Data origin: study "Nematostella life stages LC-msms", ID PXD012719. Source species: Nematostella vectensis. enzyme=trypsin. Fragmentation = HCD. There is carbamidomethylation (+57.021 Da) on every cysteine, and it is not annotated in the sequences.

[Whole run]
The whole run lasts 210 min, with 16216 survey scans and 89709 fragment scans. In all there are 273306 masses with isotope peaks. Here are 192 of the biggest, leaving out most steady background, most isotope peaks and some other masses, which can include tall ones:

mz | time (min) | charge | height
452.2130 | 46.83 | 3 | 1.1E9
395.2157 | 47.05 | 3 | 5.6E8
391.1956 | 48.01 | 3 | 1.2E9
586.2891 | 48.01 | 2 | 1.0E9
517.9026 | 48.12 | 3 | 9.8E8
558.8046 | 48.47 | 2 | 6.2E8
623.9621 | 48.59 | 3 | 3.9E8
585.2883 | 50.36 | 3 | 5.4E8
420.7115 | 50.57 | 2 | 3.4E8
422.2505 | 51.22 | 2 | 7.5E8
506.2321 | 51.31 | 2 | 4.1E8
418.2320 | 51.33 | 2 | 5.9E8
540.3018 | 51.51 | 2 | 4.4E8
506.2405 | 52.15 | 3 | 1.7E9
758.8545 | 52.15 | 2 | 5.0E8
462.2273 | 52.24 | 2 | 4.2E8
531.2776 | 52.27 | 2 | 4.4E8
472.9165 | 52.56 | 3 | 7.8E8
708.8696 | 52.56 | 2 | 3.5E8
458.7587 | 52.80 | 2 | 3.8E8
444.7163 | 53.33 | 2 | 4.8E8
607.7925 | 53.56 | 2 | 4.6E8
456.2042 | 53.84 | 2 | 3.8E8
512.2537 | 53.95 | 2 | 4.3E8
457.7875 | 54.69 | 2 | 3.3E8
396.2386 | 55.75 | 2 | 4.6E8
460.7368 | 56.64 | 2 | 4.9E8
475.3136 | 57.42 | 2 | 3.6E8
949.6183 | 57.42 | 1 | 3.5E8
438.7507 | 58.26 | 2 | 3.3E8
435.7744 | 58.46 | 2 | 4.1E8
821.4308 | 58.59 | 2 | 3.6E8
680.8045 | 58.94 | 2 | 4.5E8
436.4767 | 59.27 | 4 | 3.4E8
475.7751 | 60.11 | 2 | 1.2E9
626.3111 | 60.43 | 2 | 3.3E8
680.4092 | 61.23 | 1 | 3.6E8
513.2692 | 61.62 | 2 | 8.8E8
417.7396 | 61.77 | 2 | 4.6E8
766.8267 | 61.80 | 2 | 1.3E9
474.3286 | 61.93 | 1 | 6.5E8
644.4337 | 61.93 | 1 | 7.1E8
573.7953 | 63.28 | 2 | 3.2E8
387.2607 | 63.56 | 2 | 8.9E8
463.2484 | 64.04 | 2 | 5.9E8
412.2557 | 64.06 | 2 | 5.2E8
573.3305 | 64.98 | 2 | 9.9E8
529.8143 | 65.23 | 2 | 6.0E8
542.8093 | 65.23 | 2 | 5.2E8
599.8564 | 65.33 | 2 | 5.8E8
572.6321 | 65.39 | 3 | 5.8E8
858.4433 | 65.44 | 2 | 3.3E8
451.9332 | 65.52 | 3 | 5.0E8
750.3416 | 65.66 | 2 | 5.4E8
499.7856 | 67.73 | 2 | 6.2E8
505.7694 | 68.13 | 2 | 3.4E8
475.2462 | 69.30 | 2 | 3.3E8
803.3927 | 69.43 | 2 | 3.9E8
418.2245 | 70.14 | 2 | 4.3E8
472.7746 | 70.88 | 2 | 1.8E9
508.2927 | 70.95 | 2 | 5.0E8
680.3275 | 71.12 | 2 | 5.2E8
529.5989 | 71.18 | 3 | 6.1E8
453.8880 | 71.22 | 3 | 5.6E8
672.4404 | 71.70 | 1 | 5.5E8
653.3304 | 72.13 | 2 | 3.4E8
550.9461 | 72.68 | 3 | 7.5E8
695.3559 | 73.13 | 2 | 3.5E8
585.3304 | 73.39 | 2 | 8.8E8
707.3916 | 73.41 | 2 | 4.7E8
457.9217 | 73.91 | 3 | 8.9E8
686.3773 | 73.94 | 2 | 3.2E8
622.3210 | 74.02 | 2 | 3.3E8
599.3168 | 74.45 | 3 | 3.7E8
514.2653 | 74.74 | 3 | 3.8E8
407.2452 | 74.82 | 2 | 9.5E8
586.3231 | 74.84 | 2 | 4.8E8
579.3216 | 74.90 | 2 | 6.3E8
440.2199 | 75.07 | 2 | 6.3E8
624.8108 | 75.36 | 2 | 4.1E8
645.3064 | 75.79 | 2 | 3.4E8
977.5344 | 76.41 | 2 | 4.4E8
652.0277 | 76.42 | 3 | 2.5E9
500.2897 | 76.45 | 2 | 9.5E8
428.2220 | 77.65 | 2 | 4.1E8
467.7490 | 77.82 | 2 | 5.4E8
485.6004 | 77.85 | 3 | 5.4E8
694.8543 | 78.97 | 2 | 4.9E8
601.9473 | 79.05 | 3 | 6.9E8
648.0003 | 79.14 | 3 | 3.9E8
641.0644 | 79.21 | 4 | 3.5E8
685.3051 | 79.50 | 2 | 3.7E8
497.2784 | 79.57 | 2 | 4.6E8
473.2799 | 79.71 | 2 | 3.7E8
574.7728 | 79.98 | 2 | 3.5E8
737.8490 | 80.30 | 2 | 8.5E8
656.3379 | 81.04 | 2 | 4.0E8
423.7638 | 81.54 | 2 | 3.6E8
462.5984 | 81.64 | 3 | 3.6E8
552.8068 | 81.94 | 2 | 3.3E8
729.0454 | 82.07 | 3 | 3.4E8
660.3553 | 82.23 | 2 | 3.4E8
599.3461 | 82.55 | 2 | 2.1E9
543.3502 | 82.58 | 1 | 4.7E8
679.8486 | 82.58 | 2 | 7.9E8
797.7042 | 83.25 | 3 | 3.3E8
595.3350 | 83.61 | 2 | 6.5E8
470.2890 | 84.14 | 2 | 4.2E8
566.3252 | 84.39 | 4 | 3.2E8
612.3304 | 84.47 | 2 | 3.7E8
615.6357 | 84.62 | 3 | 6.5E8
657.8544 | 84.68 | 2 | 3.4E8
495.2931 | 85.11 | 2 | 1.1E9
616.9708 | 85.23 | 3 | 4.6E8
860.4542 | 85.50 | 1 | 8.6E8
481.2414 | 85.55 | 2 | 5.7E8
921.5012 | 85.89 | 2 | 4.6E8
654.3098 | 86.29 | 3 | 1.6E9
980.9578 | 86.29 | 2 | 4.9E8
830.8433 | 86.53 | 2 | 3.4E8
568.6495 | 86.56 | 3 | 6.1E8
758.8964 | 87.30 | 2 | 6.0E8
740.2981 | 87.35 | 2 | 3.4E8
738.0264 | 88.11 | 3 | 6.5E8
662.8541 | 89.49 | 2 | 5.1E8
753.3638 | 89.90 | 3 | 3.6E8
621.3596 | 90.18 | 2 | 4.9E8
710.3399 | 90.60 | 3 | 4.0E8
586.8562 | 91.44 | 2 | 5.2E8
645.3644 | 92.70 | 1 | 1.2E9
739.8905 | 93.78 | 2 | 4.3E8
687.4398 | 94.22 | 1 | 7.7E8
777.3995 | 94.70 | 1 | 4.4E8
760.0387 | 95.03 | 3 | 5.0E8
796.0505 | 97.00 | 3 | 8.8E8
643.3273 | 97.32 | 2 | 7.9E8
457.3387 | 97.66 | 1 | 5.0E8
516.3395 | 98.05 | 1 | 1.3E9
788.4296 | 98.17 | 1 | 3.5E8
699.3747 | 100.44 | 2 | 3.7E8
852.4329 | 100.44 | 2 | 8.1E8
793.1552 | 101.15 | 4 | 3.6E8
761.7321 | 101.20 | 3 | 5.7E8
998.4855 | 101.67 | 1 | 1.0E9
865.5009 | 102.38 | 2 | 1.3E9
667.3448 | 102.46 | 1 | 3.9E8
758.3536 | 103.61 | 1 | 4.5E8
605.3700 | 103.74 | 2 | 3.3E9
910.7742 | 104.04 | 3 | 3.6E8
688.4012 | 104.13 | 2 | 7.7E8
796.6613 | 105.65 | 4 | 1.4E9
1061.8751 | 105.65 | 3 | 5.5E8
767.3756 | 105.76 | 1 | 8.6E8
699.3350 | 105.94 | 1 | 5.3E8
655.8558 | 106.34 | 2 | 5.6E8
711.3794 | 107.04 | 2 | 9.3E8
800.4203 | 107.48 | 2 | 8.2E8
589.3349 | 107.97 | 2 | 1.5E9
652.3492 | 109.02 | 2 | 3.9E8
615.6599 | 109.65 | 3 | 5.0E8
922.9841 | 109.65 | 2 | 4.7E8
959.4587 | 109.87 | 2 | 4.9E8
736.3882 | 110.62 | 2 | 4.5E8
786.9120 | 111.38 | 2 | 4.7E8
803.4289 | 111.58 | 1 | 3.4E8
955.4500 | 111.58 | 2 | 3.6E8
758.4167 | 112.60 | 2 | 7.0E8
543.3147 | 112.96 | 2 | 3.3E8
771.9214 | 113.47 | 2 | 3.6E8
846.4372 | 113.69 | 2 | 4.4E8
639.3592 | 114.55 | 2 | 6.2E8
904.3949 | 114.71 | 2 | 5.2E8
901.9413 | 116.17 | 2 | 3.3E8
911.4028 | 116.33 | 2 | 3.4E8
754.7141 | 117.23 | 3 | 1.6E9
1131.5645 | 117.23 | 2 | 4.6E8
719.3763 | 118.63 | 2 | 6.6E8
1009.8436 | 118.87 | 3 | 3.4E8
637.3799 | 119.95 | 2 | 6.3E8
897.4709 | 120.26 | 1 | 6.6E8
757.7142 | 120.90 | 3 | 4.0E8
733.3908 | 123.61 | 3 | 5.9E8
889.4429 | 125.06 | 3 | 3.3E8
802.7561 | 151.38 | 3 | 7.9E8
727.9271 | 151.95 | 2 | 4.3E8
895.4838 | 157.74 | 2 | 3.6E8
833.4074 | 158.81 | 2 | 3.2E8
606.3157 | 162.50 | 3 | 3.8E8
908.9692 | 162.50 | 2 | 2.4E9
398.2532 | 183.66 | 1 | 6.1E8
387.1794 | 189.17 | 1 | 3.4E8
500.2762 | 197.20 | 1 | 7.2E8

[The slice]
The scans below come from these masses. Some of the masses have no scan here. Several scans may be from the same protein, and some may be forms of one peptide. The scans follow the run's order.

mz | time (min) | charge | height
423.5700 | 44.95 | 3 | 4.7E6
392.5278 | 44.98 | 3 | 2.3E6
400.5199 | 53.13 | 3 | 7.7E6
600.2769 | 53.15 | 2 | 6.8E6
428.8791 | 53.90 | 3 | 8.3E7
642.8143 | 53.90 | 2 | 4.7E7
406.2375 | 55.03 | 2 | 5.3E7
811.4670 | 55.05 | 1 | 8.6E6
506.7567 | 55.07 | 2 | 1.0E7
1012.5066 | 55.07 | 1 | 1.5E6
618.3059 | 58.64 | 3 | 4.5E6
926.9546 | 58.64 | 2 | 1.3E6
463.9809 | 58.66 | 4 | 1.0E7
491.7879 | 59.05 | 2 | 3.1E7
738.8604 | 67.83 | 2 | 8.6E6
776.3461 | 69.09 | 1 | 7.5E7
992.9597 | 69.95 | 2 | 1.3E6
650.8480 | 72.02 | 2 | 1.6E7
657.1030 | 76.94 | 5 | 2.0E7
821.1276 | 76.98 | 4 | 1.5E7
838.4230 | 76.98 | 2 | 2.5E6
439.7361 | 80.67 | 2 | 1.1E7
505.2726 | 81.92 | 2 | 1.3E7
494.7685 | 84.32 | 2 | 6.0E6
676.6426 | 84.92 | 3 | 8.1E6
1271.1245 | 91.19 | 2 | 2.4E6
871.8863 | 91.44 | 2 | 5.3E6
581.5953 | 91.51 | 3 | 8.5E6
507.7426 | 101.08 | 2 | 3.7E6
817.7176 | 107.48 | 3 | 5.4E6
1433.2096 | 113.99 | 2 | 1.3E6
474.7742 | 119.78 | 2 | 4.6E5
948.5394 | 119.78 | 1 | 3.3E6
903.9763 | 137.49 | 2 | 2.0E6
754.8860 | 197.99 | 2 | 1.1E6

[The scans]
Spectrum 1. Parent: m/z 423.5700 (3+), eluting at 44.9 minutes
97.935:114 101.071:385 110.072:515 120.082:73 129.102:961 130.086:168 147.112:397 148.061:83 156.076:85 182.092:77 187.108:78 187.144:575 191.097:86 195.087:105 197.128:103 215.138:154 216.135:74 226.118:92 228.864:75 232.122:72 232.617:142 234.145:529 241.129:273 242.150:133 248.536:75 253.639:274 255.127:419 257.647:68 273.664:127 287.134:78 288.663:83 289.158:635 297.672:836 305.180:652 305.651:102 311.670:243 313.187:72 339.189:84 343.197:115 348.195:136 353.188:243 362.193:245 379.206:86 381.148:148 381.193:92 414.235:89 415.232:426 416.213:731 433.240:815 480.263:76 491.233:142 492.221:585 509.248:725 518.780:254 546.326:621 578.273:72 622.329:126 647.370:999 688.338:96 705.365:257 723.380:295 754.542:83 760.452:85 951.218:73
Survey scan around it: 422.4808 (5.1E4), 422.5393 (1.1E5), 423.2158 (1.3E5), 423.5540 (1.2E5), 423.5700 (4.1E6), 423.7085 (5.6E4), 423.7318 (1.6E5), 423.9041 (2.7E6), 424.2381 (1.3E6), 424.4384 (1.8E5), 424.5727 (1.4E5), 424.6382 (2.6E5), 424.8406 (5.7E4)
Matched peaks:
147.112: y1
234.145: y2
305.180: y3
433.240: y4
546.326: y5
273.664: y5 2+
647.370: y6
760.452: y7
381.193: b3
191.097: b3 2+
509.248: b5
255.127: b5 2+
622.329: b6
311.670: b6 2+
723.380: b7
362.193: b7 2+
129.102: y1-H2O
130.086: y1-NH3
415.232: y4-H2O
416.213: y4-NH3
226.118: b2-H2O
182.092: b3-H2O 2+
491.233: b5-H2O
492.221: b5-NH3
705.365: b7-H2O
216.135: a2
353.188: a3
187.144: int. IT-CO
195.087: int. HG
197.128: int. IT-H2O
215.138: int. IT
242.150: int. IQ
287.134: int. QAS
313.187: int. IQA
343.197: int. TIQ
379.206: int. HGAI
381.148: int. DHGA
414.235: int. TIQA
101.071: imm. Q
110.072: imm. H
Interpretation: KDHGAITIQASK
Confidence: 99%
From: Profilin (NEMVEDRAFT_v1g246711, A7SQ65)

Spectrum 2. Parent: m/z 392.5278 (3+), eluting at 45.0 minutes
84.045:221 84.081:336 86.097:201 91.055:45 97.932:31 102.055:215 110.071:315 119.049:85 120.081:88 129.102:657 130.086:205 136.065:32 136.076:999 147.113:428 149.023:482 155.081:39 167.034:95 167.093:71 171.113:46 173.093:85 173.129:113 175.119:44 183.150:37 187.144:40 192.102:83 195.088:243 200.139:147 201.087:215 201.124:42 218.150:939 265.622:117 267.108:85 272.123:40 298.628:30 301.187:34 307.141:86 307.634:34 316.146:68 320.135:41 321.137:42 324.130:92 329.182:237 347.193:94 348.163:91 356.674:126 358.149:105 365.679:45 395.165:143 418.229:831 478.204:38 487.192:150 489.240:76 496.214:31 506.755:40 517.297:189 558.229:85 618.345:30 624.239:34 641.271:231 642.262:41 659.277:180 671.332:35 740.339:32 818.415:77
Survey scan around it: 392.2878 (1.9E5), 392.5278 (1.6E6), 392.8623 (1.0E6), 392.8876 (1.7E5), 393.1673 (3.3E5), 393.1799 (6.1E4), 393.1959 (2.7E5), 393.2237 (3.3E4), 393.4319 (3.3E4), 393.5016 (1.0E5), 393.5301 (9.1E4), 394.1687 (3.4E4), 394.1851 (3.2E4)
Matched peaks:
147.113: y1
218.150: y2
347.193: y3
418.229: y4
517.297: y5
618.345: y6
506.755: y10 2+
358.149: b3
487.192: b4
558.229: b5
659.277: b6
129.102: y1-H2O
130.086: y1-NH3
200.139: y2-H2O
201.124: y2-NH3
329.182: y3-H2O
641.271: b6-H2O
321.137: b6-H2O 2+
740.339: b7-H2O
155.081: int. AT-H2O
167.093: int. GH-CO
171.113: int. VA
173.093: int. AT
195.088: int. GH
201.087: int. EA
267.108: int. HE
272.123: int. AEA
324.130: int. GHE
395.165: int. GHEA
84.045: imm. E-H2O
84.081: imm. K-NH3
102.055: imm. E
110.071: imm. H
136.076: imm. Y
Interpretation: YGHEATVAEAK
Confidence: 99%
From: Aminopeptidase (NEMVEDRAFT_v1g240852, A7RUV9)

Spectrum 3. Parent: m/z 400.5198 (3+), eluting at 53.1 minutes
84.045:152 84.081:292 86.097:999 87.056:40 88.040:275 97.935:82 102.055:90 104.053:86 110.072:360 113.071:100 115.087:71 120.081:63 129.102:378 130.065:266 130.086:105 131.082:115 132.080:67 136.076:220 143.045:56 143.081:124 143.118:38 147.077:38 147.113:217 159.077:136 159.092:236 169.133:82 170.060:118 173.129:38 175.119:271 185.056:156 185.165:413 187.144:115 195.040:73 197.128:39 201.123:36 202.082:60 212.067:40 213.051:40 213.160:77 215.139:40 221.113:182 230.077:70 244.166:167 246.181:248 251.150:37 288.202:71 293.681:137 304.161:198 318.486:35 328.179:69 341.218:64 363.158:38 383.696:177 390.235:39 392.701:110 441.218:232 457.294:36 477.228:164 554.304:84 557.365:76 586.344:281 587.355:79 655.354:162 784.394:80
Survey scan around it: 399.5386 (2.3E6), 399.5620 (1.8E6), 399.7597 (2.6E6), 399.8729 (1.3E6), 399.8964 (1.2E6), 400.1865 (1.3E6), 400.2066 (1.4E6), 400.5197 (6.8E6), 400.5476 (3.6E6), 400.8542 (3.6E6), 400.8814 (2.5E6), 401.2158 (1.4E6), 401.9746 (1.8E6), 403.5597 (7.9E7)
Matched peaks:
175.119: y1
304.161: y2
441.218: y3
221.113: y3 2+
554.304: y4
655.354: y5
328.179: y5 2+
784.394: y6
392.701: y6 2+
230.077: b2
383.696: y6-H2O 2+
477.228: y7-NH3 2+
212.067: b2-H2O
213.051: b2-NH3
88.040: a1
202.082: a2
187.144: int. TL-CO
197.128: int. TL-H2O
215.139: int. TL
251.150: int. LH
84.045: imm. E-H2O
86.097: imm. L/I
87.056: imm. N
102.055: imm. E
110.072: imm. H
159.092: imm. W
Interpretation: DNWETLHER
Confidence: 99%
From: Aminopeptidase (NEMVEDRAFT_v1g240852, A7RUV9)

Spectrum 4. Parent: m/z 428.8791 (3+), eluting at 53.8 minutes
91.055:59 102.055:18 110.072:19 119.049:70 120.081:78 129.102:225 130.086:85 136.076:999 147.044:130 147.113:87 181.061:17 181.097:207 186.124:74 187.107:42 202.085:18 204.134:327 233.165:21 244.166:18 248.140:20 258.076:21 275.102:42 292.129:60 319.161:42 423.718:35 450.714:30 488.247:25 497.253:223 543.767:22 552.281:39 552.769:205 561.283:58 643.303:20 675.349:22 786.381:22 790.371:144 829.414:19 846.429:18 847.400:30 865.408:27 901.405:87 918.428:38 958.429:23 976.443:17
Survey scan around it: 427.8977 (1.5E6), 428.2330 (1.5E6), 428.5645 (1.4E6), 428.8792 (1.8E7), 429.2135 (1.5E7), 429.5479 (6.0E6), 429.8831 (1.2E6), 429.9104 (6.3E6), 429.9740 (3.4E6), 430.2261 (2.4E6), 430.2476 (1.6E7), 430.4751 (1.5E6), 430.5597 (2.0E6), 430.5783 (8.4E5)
Matched peaks:
147.113: y1
204.134: y2
319.161: y3
846.429: y7
423.718: y7 2+
497.253: y8 2+
561.283: y9 2+
292.129: b2
552.281: b4
129.102: y1-H2O
130.086: y1-NH3
186.124: y2-H2O
187.107: y2-NH3
488.247: y8-H2O 2+
552.769: y9-NH3 2+
275.102: b2-NH3
102.055: imm. E
120.081: imm. F
136.076: imm. Y
Interpretation: YQFLREEDGK
Confidence: 99%
From: Profilin (NEMVEDRAFT_v1g246711, A7SQ65)

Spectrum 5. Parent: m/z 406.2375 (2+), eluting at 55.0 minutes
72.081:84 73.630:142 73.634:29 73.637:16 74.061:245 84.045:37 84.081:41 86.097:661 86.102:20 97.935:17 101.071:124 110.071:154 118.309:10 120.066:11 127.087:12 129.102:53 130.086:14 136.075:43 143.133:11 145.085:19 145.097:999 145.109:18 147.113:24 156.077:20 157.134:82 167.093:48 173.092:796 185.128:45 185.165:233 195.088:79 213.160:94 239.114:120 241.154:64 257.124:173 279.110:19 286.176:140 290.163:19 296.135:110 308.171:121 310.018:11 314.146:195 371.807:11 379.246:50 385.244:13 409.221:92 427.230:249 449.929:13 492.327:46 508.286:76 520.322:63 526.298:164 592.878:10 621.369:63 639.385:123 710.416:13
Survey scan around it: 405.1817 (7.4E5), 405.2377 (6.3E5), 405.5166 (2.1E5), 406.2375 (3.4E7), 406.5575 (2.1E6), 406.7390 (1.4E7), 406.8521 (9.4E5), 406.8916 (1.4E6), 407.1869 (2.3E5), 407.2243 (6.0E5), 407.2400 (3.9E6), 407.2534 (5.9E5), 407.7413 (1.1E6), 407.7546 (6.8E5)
Matched peaks:
120.066: y1
257.124: y2
314.146: y3
427.230: y4
526.298: y5
639.385: y6
710.416: y7
173.092: b2
286.176: b3
385.244: b4
239.114: y2-H2O
296.135: y3-H2O
409.221: y4-H2O
508.286: y5-H2O
621.369: y6-H2O
74.061: a1
145.097: a2
157.134: int. AL-CO
167.093: int. GH-CO
185.128: int. AL
185.165: int. LV-CO
195.088: int. GH
213.160: int. LV
308.171: int. IGH
72.081: imm. V
86.097: imm. L/I
110.071: imm. H
Interpretation: TALVIGHT
Confidence: 99%
From: Profilin (NEMVEDRAFT_v1g246711, A7SQ65)

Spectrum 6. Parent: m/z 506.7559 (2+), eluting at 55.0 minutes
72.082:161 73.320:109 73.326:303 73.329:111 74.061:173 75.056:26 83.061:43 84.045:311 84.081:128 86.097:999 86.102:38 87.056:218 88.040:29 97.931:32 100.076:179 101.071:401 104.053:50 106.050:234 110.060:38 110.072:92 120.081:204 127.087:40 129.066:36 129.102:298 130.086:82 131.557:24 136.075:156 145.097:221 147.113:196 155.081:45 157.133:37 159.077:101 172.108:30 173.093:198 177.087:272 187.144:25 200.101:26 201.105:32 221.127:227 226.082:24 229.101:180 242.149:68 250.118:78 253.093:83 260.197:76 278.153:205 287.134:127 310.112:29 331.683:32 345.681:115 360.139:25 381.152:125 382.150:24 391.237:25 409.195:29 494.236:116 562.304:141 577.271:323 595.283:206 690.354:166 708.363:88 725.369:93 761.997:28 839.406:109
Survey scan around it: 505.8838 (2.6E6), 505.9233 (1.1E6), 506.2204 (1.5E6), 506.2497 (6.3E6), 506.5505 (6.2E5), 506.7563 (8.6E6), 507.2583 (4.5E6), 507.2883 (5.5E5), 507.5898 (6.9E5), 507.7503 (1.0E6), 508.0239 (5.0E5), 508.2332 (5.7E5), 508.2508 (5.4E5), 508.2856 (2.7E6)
Matched peaks:
106.050: y1
177.087: y2
253.093: b2
310.112: b3
381.152: b4
494.236: b5
595.283: b6
708.363: b7
159.077: y2-H2O
287.134: y3-H2O
577.271: b6-H2O
690.354: b7-H2O
345.681: b7-H2O 2+
88.040: a1
242.149: int. GAI
74.061: imm. T
84.045: imm. Q-NH3
86.097: imm. L/I
101.071: imm. Q
110.072: imm. H
Interpretation: DHGAITIQAS
Confidence: 99%
From: Profilin (NEMVEDRAFT_v1g246711, A7SQ65)

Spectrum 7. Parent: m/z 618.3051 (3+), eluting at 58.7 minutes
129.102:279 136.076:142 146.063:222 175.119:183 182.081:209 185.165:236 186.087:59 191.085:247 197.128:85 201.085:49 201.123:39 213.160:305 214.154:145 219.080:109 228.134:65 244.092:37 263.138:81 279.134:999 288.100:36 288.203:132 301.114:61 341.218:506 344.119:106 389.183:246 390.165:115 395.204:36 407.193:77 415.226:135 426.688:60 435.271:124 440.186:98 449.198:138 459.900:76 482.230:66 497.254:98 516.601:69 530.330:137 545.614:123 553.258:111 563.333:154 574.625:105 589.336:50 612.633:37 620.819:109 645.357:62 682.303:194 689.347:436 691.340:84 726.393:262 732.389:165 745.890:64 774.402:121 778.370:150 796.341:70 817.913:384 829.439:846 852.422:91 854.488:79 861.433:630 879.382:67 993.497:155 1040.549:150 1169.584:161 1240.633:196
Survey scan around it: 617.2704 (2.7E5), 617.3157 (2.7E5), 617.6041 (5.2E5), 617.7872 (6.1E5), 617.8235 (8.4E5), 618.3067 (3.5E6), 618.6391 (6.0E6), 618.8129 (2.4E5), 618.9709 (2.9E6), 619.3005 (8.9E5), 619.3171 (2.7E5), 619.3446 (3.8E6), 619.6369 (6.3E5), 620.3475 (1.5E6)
Matched peaks:
175.119: y1
288.203: y2
435.271: y3
563.333: y4
726.393: y5
854.488: y6
1040.549: y8
1169.584: y9
1240.633: y10
620.819: y10 2+
689.347: y11 2+
745.890: y12 2+
774.402: y13 2+
516.601: y13 3+
817.913: y14 2+
545.614: y14 3+
861.433: y15 2+
574.625: y15 3+
219.080: b2
852.422: y15-H2O 2+
288.100: b3-H2O
426.688: b9-H2O 2+
191.085: a2
612.633: prec-NH3 3+
395.204: int. SGIH
136.076: imm. Y
Interpretation: MSSGIHAEGEKYQFLR
Confidence: 99%
From: Profilin (NEMVEDRAFT_v1g246711, A7SQ65)

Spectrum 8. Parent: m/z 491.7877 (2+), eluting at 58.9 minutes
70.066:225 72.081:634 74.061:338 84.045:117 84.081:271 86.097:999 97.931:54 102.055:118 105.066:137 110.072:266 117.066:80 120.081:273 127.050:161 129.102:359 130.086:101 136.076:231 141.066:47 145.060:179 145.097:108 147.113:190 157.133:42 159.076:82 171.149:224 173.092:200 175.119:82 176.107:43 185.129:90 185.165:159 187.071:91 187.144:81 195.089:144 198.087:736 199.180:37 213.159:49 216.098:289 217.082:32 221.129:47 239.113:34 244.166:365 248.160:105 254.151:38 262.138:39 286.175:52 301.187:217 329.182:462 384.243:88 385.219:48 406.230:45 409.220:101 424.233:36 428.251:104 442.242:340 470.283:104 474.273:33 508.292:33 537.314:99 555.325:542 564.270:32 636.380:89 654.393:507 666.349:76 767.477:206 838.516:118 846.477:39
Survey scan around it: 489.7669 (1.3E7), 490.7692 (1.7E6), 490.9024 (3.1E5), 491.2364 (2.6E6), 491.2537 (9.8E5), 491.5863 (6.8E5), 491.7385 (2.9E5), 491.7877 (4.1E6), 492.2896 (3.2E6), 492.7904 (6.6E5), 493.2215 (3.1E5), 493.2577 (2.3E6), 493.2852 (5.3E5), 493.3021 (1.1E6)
Matched peaks:
147.113: y1
248.160: y2
385.219: y3
442.242: y4
555.325: y5
654.393: y6
767.477: y7
384.243: y7 2+
838.516: y8
145.060: b1
216.098: b2
329.182: b3
428.251: b4
129.102: y1-H2O
130.086: y1-NH3
424.233: y4-H2O
537.314: y5-H2O
636.380: y6-H2O
198.087: b2-H2O
117.066: a1
301.187: a3
157.133: int. AL-CO
185.129: int. AL
185.165: int. LV-CO
195.089: int. GH
213.159: int. LV
239.113: int. HT
409.220: int. IGHT
72.081: imm. V
74.061: imm. T
84.081: imm. K-NH3
86.097: imm. L/I
110.072: imm. H
Interpretation: [Carbamyl]-TALVIGHTK
Confidence: 90%
From: Profilin (NEMVEDRAFT_v1g246711, A7SQ65)

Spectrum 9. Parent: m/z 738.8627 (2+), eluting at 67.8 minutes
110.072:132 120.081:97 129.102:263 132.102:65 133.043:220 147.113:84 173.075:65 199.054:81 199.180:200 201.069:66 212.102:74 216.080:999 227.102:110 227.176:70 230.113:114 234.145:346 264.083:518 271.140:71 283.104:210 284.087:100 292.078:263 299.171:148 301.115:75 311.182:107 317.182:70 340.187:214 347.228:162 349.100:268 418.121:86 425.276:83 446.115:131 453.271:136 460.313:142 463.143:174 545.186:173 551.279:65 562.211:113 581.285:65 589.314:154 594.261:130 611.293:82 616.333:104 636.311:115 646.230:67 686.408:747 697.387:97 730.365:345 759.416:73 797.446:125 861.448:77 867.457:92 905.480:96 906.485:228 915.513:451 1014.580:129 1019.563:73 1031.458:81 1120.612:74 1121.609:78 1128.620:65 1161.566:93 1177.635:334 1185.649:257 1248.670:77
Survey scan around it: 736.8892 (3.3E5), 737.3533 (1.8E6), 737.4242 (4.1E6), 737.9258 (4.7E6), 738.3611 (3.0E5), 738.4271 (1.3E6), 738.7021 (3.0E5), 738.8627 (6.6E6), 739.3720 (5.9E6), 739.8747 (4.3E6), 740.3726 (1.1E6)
Matched peaks:
147.113: y1
234.145: y2
347.228: y3
460.313: y4
686.408: y6
915.513: y8
1014.580: y9
1128.620: y10
1185.649: y11
292.078: b2
349.100: b3
463.143: b4
562.211: b5
129.102: y1-H2O
797.446: y7-NH3
446.115: b4-NH3
545.186: b5-NH3
646.230: b6-NH3
133.043: a1
264.083: a2
199.180: int. LI-CO
212.102: int. TQ-H2O
227.102: int. PE
227.176: int. LI
230.113: int. TQ
271.140: int. GNV
340.187: int. PEL
453.271: int. PELI
Interpretation: CMGNVTQPELISK
Confidence: 99%
From: Aminopeptidase (NEMVEDRAFT_v1g240852, A7RUV9)

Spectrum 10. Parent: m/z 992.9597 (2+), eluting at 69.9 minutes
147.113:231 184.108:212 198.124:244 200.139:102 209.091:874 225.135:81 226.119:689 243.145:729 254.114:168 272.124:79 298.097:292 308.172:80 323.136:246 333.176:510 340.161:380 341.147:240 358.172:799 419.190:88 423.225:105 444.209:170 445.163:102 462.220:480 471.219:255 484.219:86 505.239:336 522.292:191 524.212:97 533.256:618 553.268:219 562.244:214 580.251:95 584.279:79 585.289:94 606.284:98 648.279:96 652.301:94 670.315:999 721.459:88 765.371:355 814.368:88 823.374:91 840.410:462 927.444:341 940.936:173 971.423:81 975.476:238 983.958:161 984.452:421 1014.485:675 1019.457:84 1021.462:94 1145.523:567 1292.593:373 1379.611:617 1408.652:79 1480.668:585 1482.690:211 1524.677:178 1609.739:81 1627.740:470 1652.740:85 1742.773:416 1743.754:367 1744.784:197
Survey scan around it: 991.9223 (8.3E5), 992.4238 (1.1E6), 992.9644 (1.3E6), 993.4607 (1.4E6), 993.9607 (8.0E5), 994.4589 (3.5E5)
Matched peaks:
147.113: y1
333.176: y3
462.220: y4
533.256: y5
670.315: y6
840.410: y8
927.444: y9
1014.485: y10
1145.523: y11
1292.593: y12
1379.611: y13
1480.668: y14
1627.740: y15
814.368: y15 2+
1742.773: y16
243.145: b2
358.172: b3
505.239: b4
606.284: b5
971.423: b8
1652.740: b15
444.209: y4-H2O
652.301: y6-H2O
1609.739: y15-H2O
225.135: b2-H2O
226.119: b2-NH3
340.161: b3-H2O
341.147: b3-NH3
983.958: prec-H2O 2+
984.452: prec-NH3 2+
308.172: int. GIH
Interpretation: NKDFTSFMSSGIHAEGEK
Confidence: 99%
From: Profilin (NEMVEDRAFT_v1g246711, A7SQ65)

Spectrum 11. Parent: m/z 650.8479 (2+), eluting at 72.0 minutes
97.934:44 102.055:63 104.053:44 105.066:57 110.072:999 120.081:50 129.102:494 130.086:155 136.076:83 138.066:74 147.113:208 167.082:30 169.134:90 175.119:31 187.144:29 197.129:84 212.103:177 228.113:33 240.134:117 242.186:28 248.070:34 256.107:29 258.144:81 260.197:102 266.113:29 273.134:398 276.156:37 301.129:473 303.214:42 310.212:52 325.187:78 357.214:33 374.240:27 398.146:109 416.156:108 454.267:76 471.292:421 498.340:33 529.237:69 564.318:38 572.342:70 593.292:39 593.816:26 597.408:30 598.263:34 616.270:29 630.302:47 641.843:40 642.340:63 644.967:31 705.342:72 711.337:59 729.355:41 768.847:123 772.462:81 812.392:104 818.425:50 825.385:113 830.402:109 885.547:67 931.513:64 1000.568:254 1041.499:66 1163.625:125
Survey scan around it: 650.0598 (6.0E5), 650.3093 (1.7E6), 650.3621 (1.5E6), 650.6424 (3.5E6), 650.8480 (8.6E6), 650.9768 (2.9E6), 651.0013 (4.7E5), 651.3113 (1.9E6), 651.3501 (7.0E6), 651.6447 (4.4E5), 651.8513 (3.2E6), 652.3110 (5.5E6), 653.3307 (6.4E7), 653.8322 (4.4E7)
Matched peaks:
147.113: y1
260.197: y2
374.240: y3
471.292: y4
572.342: y5
772.462: y7
885.547: y8
1000.568: y9
1163.625: y10
301.129: b2
416.156: b3
529.237: b4
616.270: b5
729.355: b6
830.402: b7
1041.499: b9
129.102: y1-H2O
130.086: y1-NH3
242.186: y2-H2O
357.214: y3-NH3
454.267: y4-NH3
398.146: b3-H2O
598.263: b5-H2O
812.392: b7-H2O
273.134: a2
641.843: prec-H2O 2+
642.340: prec-NH3 2+
212.103: int. PN
325.187: int. PNL
110.072: imm. H
136.076: imm. Y
Interpretation: HYDLSLTPNLK
Confidence: 99%
From: Aminopeptidase (NEMVEDRAFT_v1g240852, A7RUV9)

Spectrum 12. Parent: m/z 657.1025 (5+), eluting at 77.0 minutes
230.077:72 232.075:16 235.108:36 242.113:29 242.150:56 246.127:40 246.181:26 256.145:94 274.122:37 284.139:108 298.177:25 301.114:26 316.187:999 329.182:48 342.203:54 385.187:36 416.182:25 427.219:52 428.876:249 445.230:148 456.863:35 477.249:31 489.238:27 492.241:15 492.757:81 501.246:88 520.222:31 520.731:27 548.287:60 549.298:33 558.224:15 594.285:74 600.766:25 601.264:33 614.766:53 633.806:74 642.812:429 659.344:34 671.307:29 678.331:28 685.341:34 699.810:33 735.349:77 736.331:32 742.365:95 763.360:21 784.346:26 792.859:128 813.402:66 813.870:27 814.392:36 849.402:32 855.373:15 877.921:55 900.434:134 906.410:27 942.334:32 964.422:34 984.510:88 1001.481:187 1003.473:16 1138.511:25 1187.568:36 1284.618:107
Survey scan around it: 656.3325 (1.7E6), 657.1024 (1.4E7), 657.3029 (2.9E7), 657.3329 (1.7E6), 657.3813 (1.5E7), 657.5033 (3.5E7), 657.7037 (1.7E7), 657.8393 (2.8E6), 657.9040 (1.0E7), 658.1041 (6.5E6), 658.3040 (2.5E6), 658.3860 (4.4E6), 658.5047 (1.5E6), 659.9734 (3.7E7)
Matched peaks:
246.181: y2
477.249: y4
548.287: y5
685.341: y6
742.365: y7
813.402: y8
900.434: y9
1001.481: y10
501.246: y10 2+
1187.568: y11
594.285: y11 2+
1284.618: y12
642.812: y12 2+
428.876: y12 3+
678.331: y13 2+
735.349: y15 2+
877.921: y18 2+
942.334: b9
792.859: b15 2+
849.402: b16 2+
492.241: y10-H2O 2+
633.806: y12-H2O 2+
784.346: b15-NH3 2+
230.077: int. DGG
232.075: int. AC
246.127: int. CI-CO
256.145: int. PW-CO
274.122: int. CI
284.139: int. PW
301.114: int. DGGA
385.187: int. PWT
Interpretation: DATGNCHADKACIIGLDGGAPWTSAGHACAVK
Confidence: 99%
From: Profilin (NEMVEDRAFT_v1g246711, A7SQ65)

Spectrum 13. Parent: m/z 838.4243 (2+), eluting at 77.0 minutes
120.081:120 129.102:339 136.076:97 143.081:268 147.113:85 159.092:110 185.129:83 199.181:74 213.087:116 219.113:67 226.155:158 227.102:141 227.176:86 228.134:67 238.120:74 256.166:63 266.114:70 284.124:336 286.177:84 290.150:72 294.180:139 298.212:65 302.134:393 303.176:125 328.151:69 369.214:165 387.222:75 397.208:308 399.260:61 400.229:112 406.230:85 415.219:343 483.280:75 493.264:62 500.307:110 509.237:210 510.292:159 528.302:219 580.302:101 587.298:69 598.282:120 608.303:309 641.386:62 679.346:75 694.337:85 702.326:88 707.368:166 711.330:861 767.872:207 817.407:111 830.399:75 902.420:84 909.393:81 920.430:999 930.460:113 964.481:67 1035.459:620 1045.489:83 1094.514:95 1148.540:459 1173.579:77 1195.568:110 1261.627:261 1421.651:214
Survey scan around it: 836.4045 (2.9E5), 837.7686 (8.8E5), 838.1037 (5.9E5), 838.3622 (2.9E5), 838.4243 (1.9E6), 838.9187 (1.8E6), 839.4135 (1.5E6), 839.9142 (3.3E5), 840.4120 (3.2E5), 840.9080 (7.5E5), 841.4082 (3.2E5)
Matched peaks:
147.113: y1
406.230: y4
493.264: y5
694.337: y7
920.430: y9
1035.459: y10
1148.540: y11
1261.627: y12
302.134: b3
415.219: b4
528.302: b5
641.386: b6
129.102: y1-H2O
902.420: y9-H2O
679.346: y13-NH3 2+
213.087: b2-H2O
284.124: b3-H2O
397.208: b4-H2O
510.292: b5-H2O
387.222: a4
500.307: a5
185.129: int. AL
199.181: int. LL-CO
227.102: int. PE
227.176: int. LL
286.177: int. TAL
298.212: int. ALL
399.260: int. TALL
Interpretation: ETALLIDPENSSSATK
Confidence: 99%
From: Aminopeptidase (NEMVEDRAFT_v1g240852, A7RUV9)

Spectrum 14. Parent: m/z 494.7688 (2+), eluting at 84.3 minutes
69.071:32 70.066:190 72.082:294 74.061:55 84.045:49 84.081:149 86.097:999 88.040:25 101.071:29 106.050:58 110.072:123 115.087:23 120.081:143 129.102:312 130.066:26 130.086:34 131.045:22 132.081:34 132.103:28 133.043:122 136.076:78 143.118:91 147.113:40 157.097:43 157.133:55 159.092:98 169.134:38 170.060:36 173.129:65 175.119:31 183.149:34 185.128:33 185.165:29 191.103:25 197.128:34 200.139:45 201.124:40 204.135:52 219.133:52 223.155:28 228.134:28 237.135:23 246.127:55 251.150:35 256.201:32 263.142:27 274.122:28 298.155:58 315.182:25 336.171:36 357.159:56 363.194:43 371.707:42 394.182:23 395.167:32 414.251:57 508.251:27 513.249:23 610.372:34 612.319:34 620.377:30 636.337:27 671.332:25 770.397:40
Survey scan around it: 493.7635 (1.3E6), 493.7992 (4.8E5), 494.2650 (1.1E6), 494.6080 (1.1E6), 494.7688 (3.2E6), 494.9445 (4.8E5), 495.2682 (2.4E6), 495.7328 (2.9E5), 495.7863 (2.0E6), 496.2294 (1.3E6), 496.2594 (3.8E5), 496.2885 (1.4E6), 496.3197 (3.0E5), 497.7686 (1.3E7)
Matched peaks:
106.050: y1
219.133: y2
315.182: b2
414.251: b3
610.372: b5
770.397: b6
88.040: y1-H2O
201.124: y2-H2O
298.155: b2-NH3
169.134: int. VP-CO
197.128: int. VP
246.127: int. CI-CO
274.122: int. CI
357.159: int. PVC
70.066: imm. P
72.082: imm. V
84.081: imm. K-NH3
86.097: imm. L/I
133.043: imm. C(cam)
159.092: imm. W
Interpretation: WKVPVCIS
Confidence: 65%
From: Aminopeptidase (NEMVEDRAFT_v1g240852, A7RUV9), if the peptide is right

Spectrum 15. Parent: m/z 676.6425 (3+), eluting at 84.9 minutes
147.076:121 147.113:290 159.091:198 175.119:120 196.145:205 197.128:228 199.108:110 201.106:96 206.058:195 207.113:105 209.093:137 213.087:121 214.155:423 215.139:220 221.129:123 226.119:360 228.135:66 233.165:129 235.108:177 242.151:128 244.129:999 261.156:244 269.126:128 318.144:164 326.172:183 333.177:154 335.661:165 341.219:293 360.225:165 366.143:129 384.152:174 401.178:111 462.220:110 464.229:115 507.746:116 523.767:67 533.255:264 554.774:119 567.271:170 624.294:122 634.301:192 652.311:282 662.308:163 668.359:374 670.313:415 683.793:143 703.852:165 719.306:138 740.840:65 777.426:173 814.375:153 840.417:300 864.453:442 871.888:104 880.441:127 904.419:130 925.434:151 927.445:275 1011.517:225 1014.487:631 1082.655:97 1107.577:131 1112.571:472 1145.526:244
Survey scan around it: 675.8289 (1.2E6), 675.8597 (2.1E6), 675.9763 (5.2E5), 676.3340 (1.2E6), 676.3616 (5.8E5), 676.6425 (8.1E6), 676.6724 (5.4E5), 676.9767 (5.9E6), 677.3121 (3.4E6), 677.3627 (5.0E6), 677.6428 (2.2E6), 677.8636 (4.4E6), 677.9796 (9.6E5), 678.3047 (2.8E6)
Relative to scan 10, the neutral mass is about 43.00 Da heavier. Shared peaks include scan 10's y4, y5, y6, y8, y9, y10, y11 and y15 2+. Shifted by that mass: that scan's b3 to 401.178.
Matched peaks:
147.113: y1
333.177: y3
462.220: y4
533.255: y5
670.313: y6
335.661: y6 2+
840.417: y8
927.445: y9
464.229: y9 2+
1014.487: y10
507.746: y10 2+
1145.526: y11
740.840: y14 2+
814.375: y15 2+
871.888: y16 2+
624.294: y17 3+
401.178: b3
652.311: y6-H2O
269.126: b2-NH3
384.152: b3-NH3
719.306: b6-NH3
Interpretation: [Carbamyl]-NKDFTSFMSSGIHAEGEK
Confidence: 80%
From: Profilin (NEMVEDRAFT_v1g246711, A7SQ65), if the peptide is right

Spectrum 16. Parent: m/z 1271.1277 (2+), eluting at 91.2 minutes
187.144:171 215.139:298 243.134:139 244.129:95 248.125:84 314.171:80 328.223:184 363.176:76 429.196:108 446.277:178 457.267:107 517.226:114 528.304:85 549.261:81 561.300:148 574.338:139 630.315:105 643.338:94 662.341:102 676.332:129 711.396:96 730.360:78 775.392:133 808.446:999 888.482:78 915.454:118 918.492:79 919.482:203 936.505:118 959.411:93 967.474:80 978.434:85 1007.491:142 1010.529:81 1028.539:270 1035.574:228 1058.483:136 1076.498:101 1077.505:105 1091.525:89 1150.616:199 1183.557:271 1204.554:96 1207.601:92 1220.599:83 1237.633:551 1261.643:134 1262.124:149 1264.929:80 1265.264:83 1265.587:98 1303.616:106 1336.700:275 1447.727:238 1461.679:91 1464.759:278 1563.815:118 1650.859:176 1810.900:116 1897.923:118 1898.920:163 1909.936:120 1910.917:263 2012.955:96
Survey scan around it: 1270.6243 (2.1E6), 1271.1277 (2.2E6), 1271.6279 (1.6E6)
Matched peaks:
446.277: y3
574.338: y4
711.396: y5
808.446: y6
936.505: y7
1035.574: y8
1237.633: y10
1336.700: y11
1464.759: y12
1563.815: y13
1650.859: y14
1810.900: y15
1897.923: y16
2012.955: y17
215.139: b2
328.223: b3
457.267: b4
528.304: b5
730.360: b7
1076.498: b10
1204.554: b11
1303.616: b12
919.482: y7-NH3
1220.599: y10-NH3
1447.727: y12-NH3
959.411: b9-H2O
1058.483: b10-H2O
187.144: a2
1262.124: prec-NH3 2+
243.134: int. LE
314.171: int. LEA
363.176: int. QPH
429.196: int. LEAD
549.261: int. PHQW
662.341: int. PHQWI
1077.505: b10 13C
1898.920: y16 13C
Interpretation: TLLEADSCSVQVSDVQPHQWIK via the M+1 peak
Confidence: 99%
From: Aminopeptidase (NEMVEDRAFT_v1g240852, A7RUV9)

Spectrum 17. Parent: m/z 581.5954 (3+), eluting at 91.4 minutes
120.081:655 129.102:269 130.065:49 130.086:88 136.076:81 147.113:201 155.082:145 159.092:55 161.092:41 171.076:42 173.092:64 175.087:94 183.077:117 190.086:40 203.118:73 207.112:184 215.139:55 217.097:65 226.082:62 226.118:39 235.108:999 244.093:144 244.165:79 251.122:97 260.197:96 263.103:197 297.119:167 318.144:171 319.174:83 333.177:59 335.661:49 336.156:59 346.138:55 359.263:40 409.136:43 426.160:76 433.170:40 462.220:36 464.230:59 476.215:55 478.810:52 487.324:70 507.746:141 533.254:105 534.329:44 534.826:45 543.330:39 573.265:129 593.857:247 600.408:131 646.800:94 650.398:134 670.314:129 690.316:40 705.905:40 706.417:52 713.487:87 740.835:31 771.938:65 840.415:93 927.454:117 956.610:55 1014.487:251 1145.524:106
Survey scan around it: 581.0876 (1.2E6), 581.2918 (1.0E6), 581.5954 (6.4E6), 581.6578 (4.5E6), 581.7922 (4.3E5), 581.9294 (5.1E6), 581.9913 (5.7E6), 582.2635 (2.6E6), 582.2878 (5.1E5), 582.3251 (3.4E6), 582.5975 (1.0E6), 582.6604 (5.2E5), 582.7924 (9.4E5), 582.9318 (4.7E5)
Relative to scan 10, the neutral mass is about 242.14 Da lighter. Recurring here: that scan's y3, y4, y5, y6, y8, y9, y10 and y11. Shifted by that mass: that scan's b4 to 263.103 (b2 here).
Matched peaks:
147.113: y1
333.177: y3
462.220: y4
533.254: y5
670.314: y6
335.661: y6 2+
840.415: y8
927.454: y9
464.230: y9 2+
1014.487: y10
507.746: y10 2+
1145.524: y11
573.265: y11 2+
646.800: y12 2+
690.316: y13 2+
740.835: y14 2+
263.103: b2
129.102: y1-H2O
130.086: y1-NH3
346.138: b3-H2O
433.170: b4-H2O
235.108: a2
336.156: a3
120.081: imm. F
Interpretation: DFTSFMSSGIHAEGEK
Confidence: 99%
From: Profilin (NEMVEDRAFT_v1g246711, A7SQ65)

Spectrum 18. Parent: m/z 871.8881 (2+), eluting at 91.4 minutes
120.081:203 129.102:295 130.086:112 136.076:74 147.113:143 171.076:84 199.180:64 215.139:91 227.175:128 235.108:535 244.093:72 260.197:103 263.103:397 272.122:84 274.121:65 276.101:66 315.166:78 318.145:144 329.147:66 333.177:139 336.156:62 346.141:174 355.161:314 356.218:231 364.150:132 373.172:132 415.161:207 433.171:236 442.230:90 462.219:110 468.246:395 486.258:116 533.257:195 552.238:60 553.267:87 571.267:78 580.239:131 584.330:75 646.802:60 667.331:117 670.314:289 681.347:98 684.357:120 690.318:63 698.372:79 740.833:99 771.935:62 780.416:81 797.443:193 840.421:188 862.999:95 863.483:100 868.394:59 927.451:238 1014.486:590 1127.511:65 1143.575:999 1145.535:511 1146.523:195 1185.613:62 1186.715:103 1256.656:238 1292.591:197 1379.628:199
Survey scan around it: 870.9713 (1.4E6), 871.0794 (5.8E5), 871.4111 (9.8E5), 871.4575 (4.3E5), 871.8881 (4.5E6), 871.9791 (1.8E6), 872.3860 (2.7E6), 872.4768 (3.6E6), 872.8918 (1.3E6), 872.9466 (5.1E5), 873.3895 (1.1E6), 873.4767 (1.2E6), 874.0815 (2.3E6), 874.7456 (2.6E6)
Same neutral mass as scan 17, in a different charge state and at about the same time. The peaks in common include scan 17's y5, y6, y8, y9, y10, y11, y12 2+ and y13 2+.
Matched peaks:
147.113: y1
333.177: y3
462.219: y4
533.257: y5
670.314: y6
840.421: y8
927.451: y9
1014.486: y10
1145.535: y11
1292.591: y12
646.802: y12 2+
1379.628: y13
690.318: y13 2+
263.103: b2
364.150: b3
129.102: y1-H2O
130.086: y1-NH3
315.166: y3-H2O
1127.511: y11-H2O
346.141: b3-H2O
433.171: b4-H2O
580.239: b5-H2O
235.108: a2
336.156: a3
120.081: imm. F
Interpretation: DFTSFMSSGIHAEGEK
Confidence: 99%
From: Profilin (NEMVEDRAFT_v1g246711, A7SQ65)

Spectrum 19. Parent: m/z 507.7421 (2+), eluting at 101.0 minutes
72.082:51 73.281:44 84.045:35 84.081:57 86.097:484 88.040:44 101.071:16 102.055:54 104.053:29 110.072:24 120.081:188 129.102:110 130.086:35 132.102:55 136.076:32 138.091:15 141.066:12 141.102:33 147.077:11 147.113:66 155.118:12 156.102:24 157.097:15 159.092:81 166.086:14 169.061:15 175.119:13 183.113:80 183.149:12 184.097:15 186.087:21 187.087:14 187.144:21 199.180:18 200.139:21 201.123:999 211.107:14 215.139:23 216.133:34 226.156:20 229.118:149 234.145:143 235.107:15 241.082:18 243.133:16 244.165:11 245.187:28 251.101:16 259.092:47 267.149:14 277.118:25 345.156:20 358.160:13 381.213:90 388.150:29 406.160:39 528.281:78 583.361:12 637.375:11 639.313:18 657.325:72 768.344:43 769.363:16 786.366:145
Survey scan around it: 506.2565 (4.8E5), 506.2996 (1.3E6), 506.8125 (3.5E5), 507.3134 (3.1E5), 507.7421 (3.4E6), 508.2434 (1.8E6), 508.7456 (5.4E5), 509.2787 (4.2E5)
Matched peaks:
147.113: y1
234.145: y2
381.213: y3
528.281: y4
657.325: y5
786.366: y6
229.118: b2
358.160: b3
129.102: y1-H2O
130.086: y1-NH3
216.133: y2-H2O
639.313: y5-H2O
211.107: b2-H2O
102.055: a1
201.123: a2
235.107: int. FS
241.082: int. EE-H2O
259.092: int. EE
277.118: int. EF
388.150: int. EEF-H2O
406.160: int. EEF
72.082: imm. V
84.045: imm. E-H2O
84.081: imm. K-NH3
120.081: imm. F
Interpretation: EVEEFFSK
Confidence: 55%
Other candidates: DLEEFFSK (40%)
From: Aminopeptidase (NEMVEDRAFT_v1g240852, A7RUV9), if the peptide is right

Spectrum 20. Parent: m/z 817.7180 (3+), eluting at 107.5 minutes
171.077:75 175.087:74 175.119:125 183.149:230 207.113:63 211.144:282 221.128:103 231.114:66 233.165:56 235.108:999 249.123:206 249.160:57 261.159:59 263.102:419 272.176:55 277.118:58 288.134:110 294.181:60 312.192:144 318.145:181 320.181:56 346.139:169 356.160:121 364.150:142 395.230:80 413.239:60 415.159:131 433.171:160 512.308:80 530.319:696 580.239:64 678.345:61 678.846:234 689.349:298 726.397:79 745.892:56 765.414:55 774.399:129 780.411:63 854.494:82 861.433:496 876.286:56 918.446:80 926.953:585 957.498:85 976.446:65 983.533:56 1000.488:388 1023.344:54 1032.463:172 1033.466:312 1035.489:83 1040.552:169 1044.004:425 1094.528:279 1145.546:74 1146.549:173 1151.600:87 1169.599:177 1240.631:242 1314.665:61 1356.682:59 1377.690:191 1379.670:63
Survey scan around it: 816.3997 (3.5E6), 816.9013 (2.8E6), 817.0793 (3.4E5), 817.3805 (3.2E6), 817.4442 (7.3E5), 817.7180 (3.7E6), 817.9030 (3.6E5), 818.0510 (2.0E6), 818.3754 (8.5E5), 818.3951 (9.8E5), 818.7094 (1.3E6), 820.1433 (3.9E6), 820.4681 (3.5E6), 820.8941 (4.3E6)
Matched peaks:
175.119: y1
726.397: y5
854.494: y6
983.533: y7
1040.552: y8
1169.599: y9
1240.631: y10
1377.690: y11
689.349: y11 2+
745.892: y12 2+
774.399: y13 2+
861.433: y15 2+
926.953: y16 2+
1000.488: y17 2+
1044.004: y18 2+
1094.528: y19 2+
263.102: b2
364.150: b3
918.446: y16-NH3 2+
1035.489: y18-NH3 2+
346.139: b3-H2O
433.171: b4-H2O
580.239: b5-H2O
235.108: a2
221.128: int. FT-CO
231.114: int. FT-H2O
233.165: int. FL-CO
249.123: int. FT
261.159: int. FL
Interpretation: DFTSFMSSGIHAEGEKYQFLR via the M+1 peak
Confidence: 99%
From: Profilin (NEMVEDRAFT_v1g246711, A7SQ65)

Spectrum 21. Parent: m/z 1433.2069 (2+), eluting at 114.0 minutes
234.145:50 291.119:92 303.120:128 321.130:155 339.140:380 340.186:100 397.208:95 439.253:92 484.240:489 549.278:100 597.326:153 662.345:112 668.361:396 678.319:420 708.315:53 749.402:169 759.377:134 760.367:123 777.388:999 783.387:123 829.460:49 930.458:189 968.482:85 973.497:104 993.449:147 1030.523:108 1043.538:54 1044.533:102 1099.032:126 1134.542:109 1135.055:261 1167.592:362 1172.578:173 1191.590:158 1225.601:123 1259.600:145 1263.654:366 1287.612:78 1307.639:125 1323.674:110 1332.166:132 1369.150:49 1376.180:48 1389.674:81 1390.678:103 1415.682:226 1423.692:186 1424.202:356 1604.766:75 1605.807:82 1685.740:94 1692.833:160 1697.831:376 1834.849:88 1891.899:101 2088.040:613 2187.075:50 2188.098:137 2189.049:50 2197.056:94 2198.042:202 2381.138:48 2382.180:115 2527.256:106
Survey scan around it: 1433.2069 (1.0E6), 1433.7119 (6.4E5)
Matched peaks:
234.145: y2
397.208: y3
484.240: y4
597.326: y5
668.361: y6
783.387: y7
930.458: y8
1043.538: y9
1172.578: y10
1287.612: y11
1697.831: y15
1891.899: y17
2088.040: y19
1044.533: y19 2+
2187.075: y20
1263.654: y23 2+
1332.166: y24 2+
339.140: b3
549.278: b5
678.319: b6
777.388: b7
973.497: b9
1030.523: b10
1167.592: b11
1692.833: b16
2197.056: b20
1099.032: b20 2+
1134.542: b21 2+
2381.138: b22
1323.674: y24-NH3 2+
321.130: b3-H2O
759.377: b7-H2O
760.367: b7-NH3
1225.601: b23-H2O 2+
1307.639: b24-NH3 2+
1423.692: prec-H2O 2+
1424.202: prec-NH3 2+
340.186: int. PIE
439.253: int. PIEV
2198.042: b20 13C
Interpretation: NSHPIEVPVGHPAEIDEIFDAISYSK via the M+1 peak
Confidence: 99%
From: Aminopeptidase (NEMVEDRAFT_v1g240852, A7RUV9)

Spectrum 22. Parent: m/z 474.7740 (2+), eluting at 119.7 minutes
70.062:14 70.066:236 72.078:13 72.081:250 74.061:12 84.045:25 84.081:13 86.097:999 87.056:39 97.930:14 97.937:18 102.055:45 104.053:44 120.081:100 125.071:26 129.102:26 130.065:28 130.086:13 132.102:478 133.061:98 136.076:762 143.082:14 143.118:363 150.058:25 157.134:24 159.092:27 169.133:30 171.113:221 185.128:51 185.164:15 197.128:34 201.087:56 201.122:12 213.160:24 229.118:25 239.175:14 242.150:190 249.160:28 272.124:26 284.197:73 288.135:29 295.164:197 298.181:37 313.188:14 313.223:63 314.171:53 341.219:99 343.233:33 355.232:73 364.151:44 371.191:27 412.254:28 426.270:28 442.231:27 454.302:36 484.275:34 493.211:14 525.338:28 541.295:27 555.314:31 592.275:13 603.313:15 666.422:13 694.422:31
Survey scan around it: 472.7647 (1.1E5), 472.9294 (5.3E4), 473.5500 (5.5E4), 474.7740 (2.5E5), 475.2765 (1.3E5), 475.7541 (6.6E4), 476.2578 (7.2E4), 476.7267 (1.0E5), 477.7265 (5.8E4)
Matched peaks:
132.102: y1
295.164: y2
171.113: b2
242.150: b3
341.219: b4
454.302: b5
525.338: b6
143.118: a2
313.223: a4
157.134: int. IA-CO
185.128: int. IA
185.164: int. VI-CO
201.087: int. AE
213.160: int. VI
284.197: int. AVI
314.171: int. IAE
355.232: int. AVIA
364.151: int. AEY
72.081: imm. V
84.045: imm. E-H2O
86.097: imm. L/I
102.055: imm. E
136.076: imm. Y
Interpretation: AVAVIAEYL
Confidence: 99%
From: Profilin (NEMVEDRAFT_v1g246711, A7SQ65)

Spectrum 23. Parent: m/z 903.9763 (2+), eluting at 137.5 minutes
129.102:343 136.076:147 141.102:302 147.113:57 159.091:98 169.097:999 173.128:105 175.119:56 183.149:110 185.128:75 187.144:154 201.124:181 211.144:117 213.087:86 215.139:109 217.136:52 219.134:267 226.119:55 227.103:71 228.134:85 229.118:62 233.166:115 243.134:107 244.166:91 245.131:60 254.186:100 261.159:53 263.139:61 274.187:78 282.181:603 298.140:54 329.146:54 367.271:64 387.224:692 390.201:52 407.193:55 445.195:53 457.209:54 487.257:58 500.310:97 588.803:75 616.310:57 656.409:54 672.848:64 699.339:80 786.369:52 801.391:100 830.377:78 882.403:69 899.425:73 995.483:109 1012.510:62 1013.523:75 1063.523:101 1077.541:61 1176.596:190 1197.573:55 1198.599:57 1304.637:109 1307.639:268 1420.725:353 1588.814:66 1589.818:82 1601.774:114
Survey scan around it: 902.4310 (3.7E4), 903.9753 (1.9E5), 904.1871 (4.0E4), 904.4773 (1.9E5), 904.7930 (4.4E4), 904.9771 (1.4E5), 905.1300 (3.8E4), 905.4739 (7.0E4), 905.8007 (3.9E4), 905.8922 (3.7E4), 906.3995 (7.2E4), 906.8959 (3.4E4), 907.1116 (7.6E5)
Matched peaks:
219.134: y2
387.224: y4
500.310: y5
1063.523: b9
1176.596: b10
588.803: b10 2+
1307.639: b11
1420.725: b12
1588.814: b14
201.124: y2-H2O
211.144: b2-NH3
282.181: int. LPA
457.209: int. PDML
487.257: int. MLEL
699.339: int. PDMLEL
136.076: imm. Y
1589.818: b14 13C
Interpretation: VKYSPDMLELMLPAIS
Confidence: 80%
From: Aminopeptidase (NEMVEDRAFT_v1g240852, A7RUV9), if the peptide is right

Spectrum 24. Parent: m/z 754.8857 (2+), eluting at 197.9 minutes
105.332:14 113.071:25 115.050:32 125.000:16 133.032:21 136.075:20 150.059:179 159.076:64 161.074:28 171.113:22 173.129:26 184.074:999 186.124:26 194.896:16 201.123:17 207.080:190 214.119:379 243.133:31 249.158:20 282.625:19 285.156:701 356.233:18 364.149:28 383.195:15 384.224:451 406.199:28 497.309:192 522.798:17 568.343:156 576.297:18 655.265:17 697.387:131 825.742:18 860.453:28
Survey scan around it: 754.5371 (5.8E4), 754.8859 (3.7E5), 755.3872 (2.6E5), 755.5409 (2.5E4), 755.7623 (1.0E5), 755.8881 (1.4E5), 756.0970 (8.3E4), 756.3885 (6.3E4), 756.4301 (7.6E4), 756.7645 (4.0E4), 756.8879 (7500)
Matched peaks:
150.059: y1
207.080: y2
115.050: b1
214.119: b2
285.156: b3
384.224: b4
497.309: b5
568.343: b6
697.387: b7
860.453: b8
186.124: a2
171.113: int. VA
173.129: int. SL-CO
201.123: int. SL
243.133: int. LE
364.149: int. AEY
406.199: int. EYL
136.075: imm. Y
Interpretation: [Carbamyl]-AVAVIAEYLESLGM
Confidence: 90%
From: Profilin (NEMVEDRAFT_v1g246711, A7SQ65)

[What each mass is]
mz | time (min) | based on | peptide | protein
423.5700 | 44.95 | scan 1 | KDHGAITIQASK | Profilin (A7SQ65)
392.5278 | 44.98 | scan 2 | YGHEATVAEAK | Aminopeptidase (A7RUV9)
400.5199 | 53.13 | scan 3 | DNWETLHER | Aminopeptidase (A7RUV9)
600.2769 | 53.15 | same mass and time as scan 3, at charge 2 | DNWETLHER | Aminopeptidase (A7RUV9)
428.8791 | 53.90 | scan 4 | YQFLREEDGK | Profilin (A7SQ65)
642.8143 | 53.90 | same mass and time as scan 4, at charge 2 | YQFLREEDGK | Profilin (A7SQ65)
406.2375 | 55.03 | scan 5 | TALVIGHT | Profilin (A7SQ65)
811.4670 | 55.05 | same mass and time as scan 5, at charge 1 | TALVIGHT | Profilin (A7SQ65)
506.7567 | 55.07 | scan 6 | DHGAITIQAS | Profilin (A7SQ65)
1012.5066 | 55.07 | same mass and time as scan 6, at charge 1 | DHGAITIQAS | Profilin (A7SQ65)
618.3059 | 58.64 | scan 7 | MSSGIHAEGEKYQFLR | Profilin (A7SQ65)
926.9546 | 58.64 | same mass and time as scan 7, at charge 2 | MSSGIHAEGEKYQFLR | Profilin (A7SQ65)
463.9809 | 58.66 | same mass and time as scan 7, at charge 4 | MSSGIHAEGEKYQFLR | Profilin (A7SQ65)
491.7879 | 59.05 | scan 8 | [Carbamyl]-TALVIGHTK | Profilin (A7SQ65)
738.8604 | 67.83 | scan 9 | CMGNVTQPELISK | Aminopeptidase (A7RUV9)
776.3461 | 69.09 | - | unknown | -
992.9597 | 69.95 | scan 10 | NKDFTSFMSSGIHAEGEK | Profilin (A7SQ65)
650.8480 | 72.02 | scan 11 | HYDLSLTPNLK | Aminopeptidase (A7RUV9)
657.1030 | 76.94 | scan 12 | DATGNCHADKACIIGLDGGAPWTSAGHACAVK | Profilin (A7SQ65)
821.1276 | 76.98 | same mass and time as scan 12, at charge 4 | DATGNCHADKACIIGLDGGAPWTSAGHACAVK | Profilin (A7SQ65)
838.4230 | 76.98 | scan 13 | ETALLIDPENSSSATK | Aminopeptidase (A7RUV9)
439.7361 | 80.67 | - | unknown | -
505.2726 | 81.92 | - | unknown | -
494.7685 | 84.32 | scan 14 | WKVPVCIS (uncertain) | Aminopeptidase (A7RUV9), if the peptide is right
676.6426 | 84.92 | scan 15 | [Carbamyl]-NKDFTSFMSSGIHAEGEK (uncertain) | Profilin (A7SQ65), if the peptide is right
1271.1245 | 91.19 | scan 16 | TLLEADSCSVQVSDVQPHQWIK via the M+1 peak | Aminopeptidase (A7RUV9)
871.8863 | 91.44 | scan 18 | DFTSFMSSGIHAEGEK | Profilin (A7SQ65)
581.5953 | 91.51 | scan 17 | DFTSFMSSGIHAEGEK | Profilin (A7SQ65)
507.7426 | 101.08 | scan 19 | EVEEFFSK (uncertain) | Aminopeptidase (A7RUV9), if the peptide is right
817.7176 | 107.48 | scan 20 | DFTSFMSSGIHAEGEKYQFLR via the M+1 peak | Profilin (A7SQ65)
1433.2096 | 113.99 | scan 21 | NSHPIEVPVGHPAEIDEIFDAISYSK via the M+1 peak | Aminopeptidase (A7RUV9)
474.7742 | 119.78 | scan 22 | AVAVIAEYL | Profilin (A7SQ65)
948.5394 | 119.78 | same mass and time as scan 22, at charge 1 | AVAVIAEYL | Profilin (A7SQ65)
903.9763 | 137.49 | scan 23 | VKYSPDMLELMLPAIS (uncertain) | Aminopeptidase (A7RUV9), if the peptide is right
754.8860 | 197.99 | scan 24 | [Carbamyl]-AVAVIAEYLESLGM | Profilin (A7SQ65)

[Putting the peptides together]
- Scans 1, 4, 5, 6, 7, 8, 10, 12, 17, 18, 20, 22 and 24: 12 peptides of Profilin (NEMVEDRAFT_v1g246711, A7SQ65). These scans cover residues 16-47, 62-89, 96-116 and 127-140 of its 140 residues. Scan 15 may belong here too.
- Scans 2, 3, 9, 11, 13, 16 and 21: 7 peptides of Aminopeptidase (NEMVEDRAFT_v1g240852, A7RUV9). These scans cover residues 19-29, 283-298, 367-392, 510-531, 667-677, 733-745 and 783-791 of its 864 residues. Scans 14, 19 and 23 may belong here too.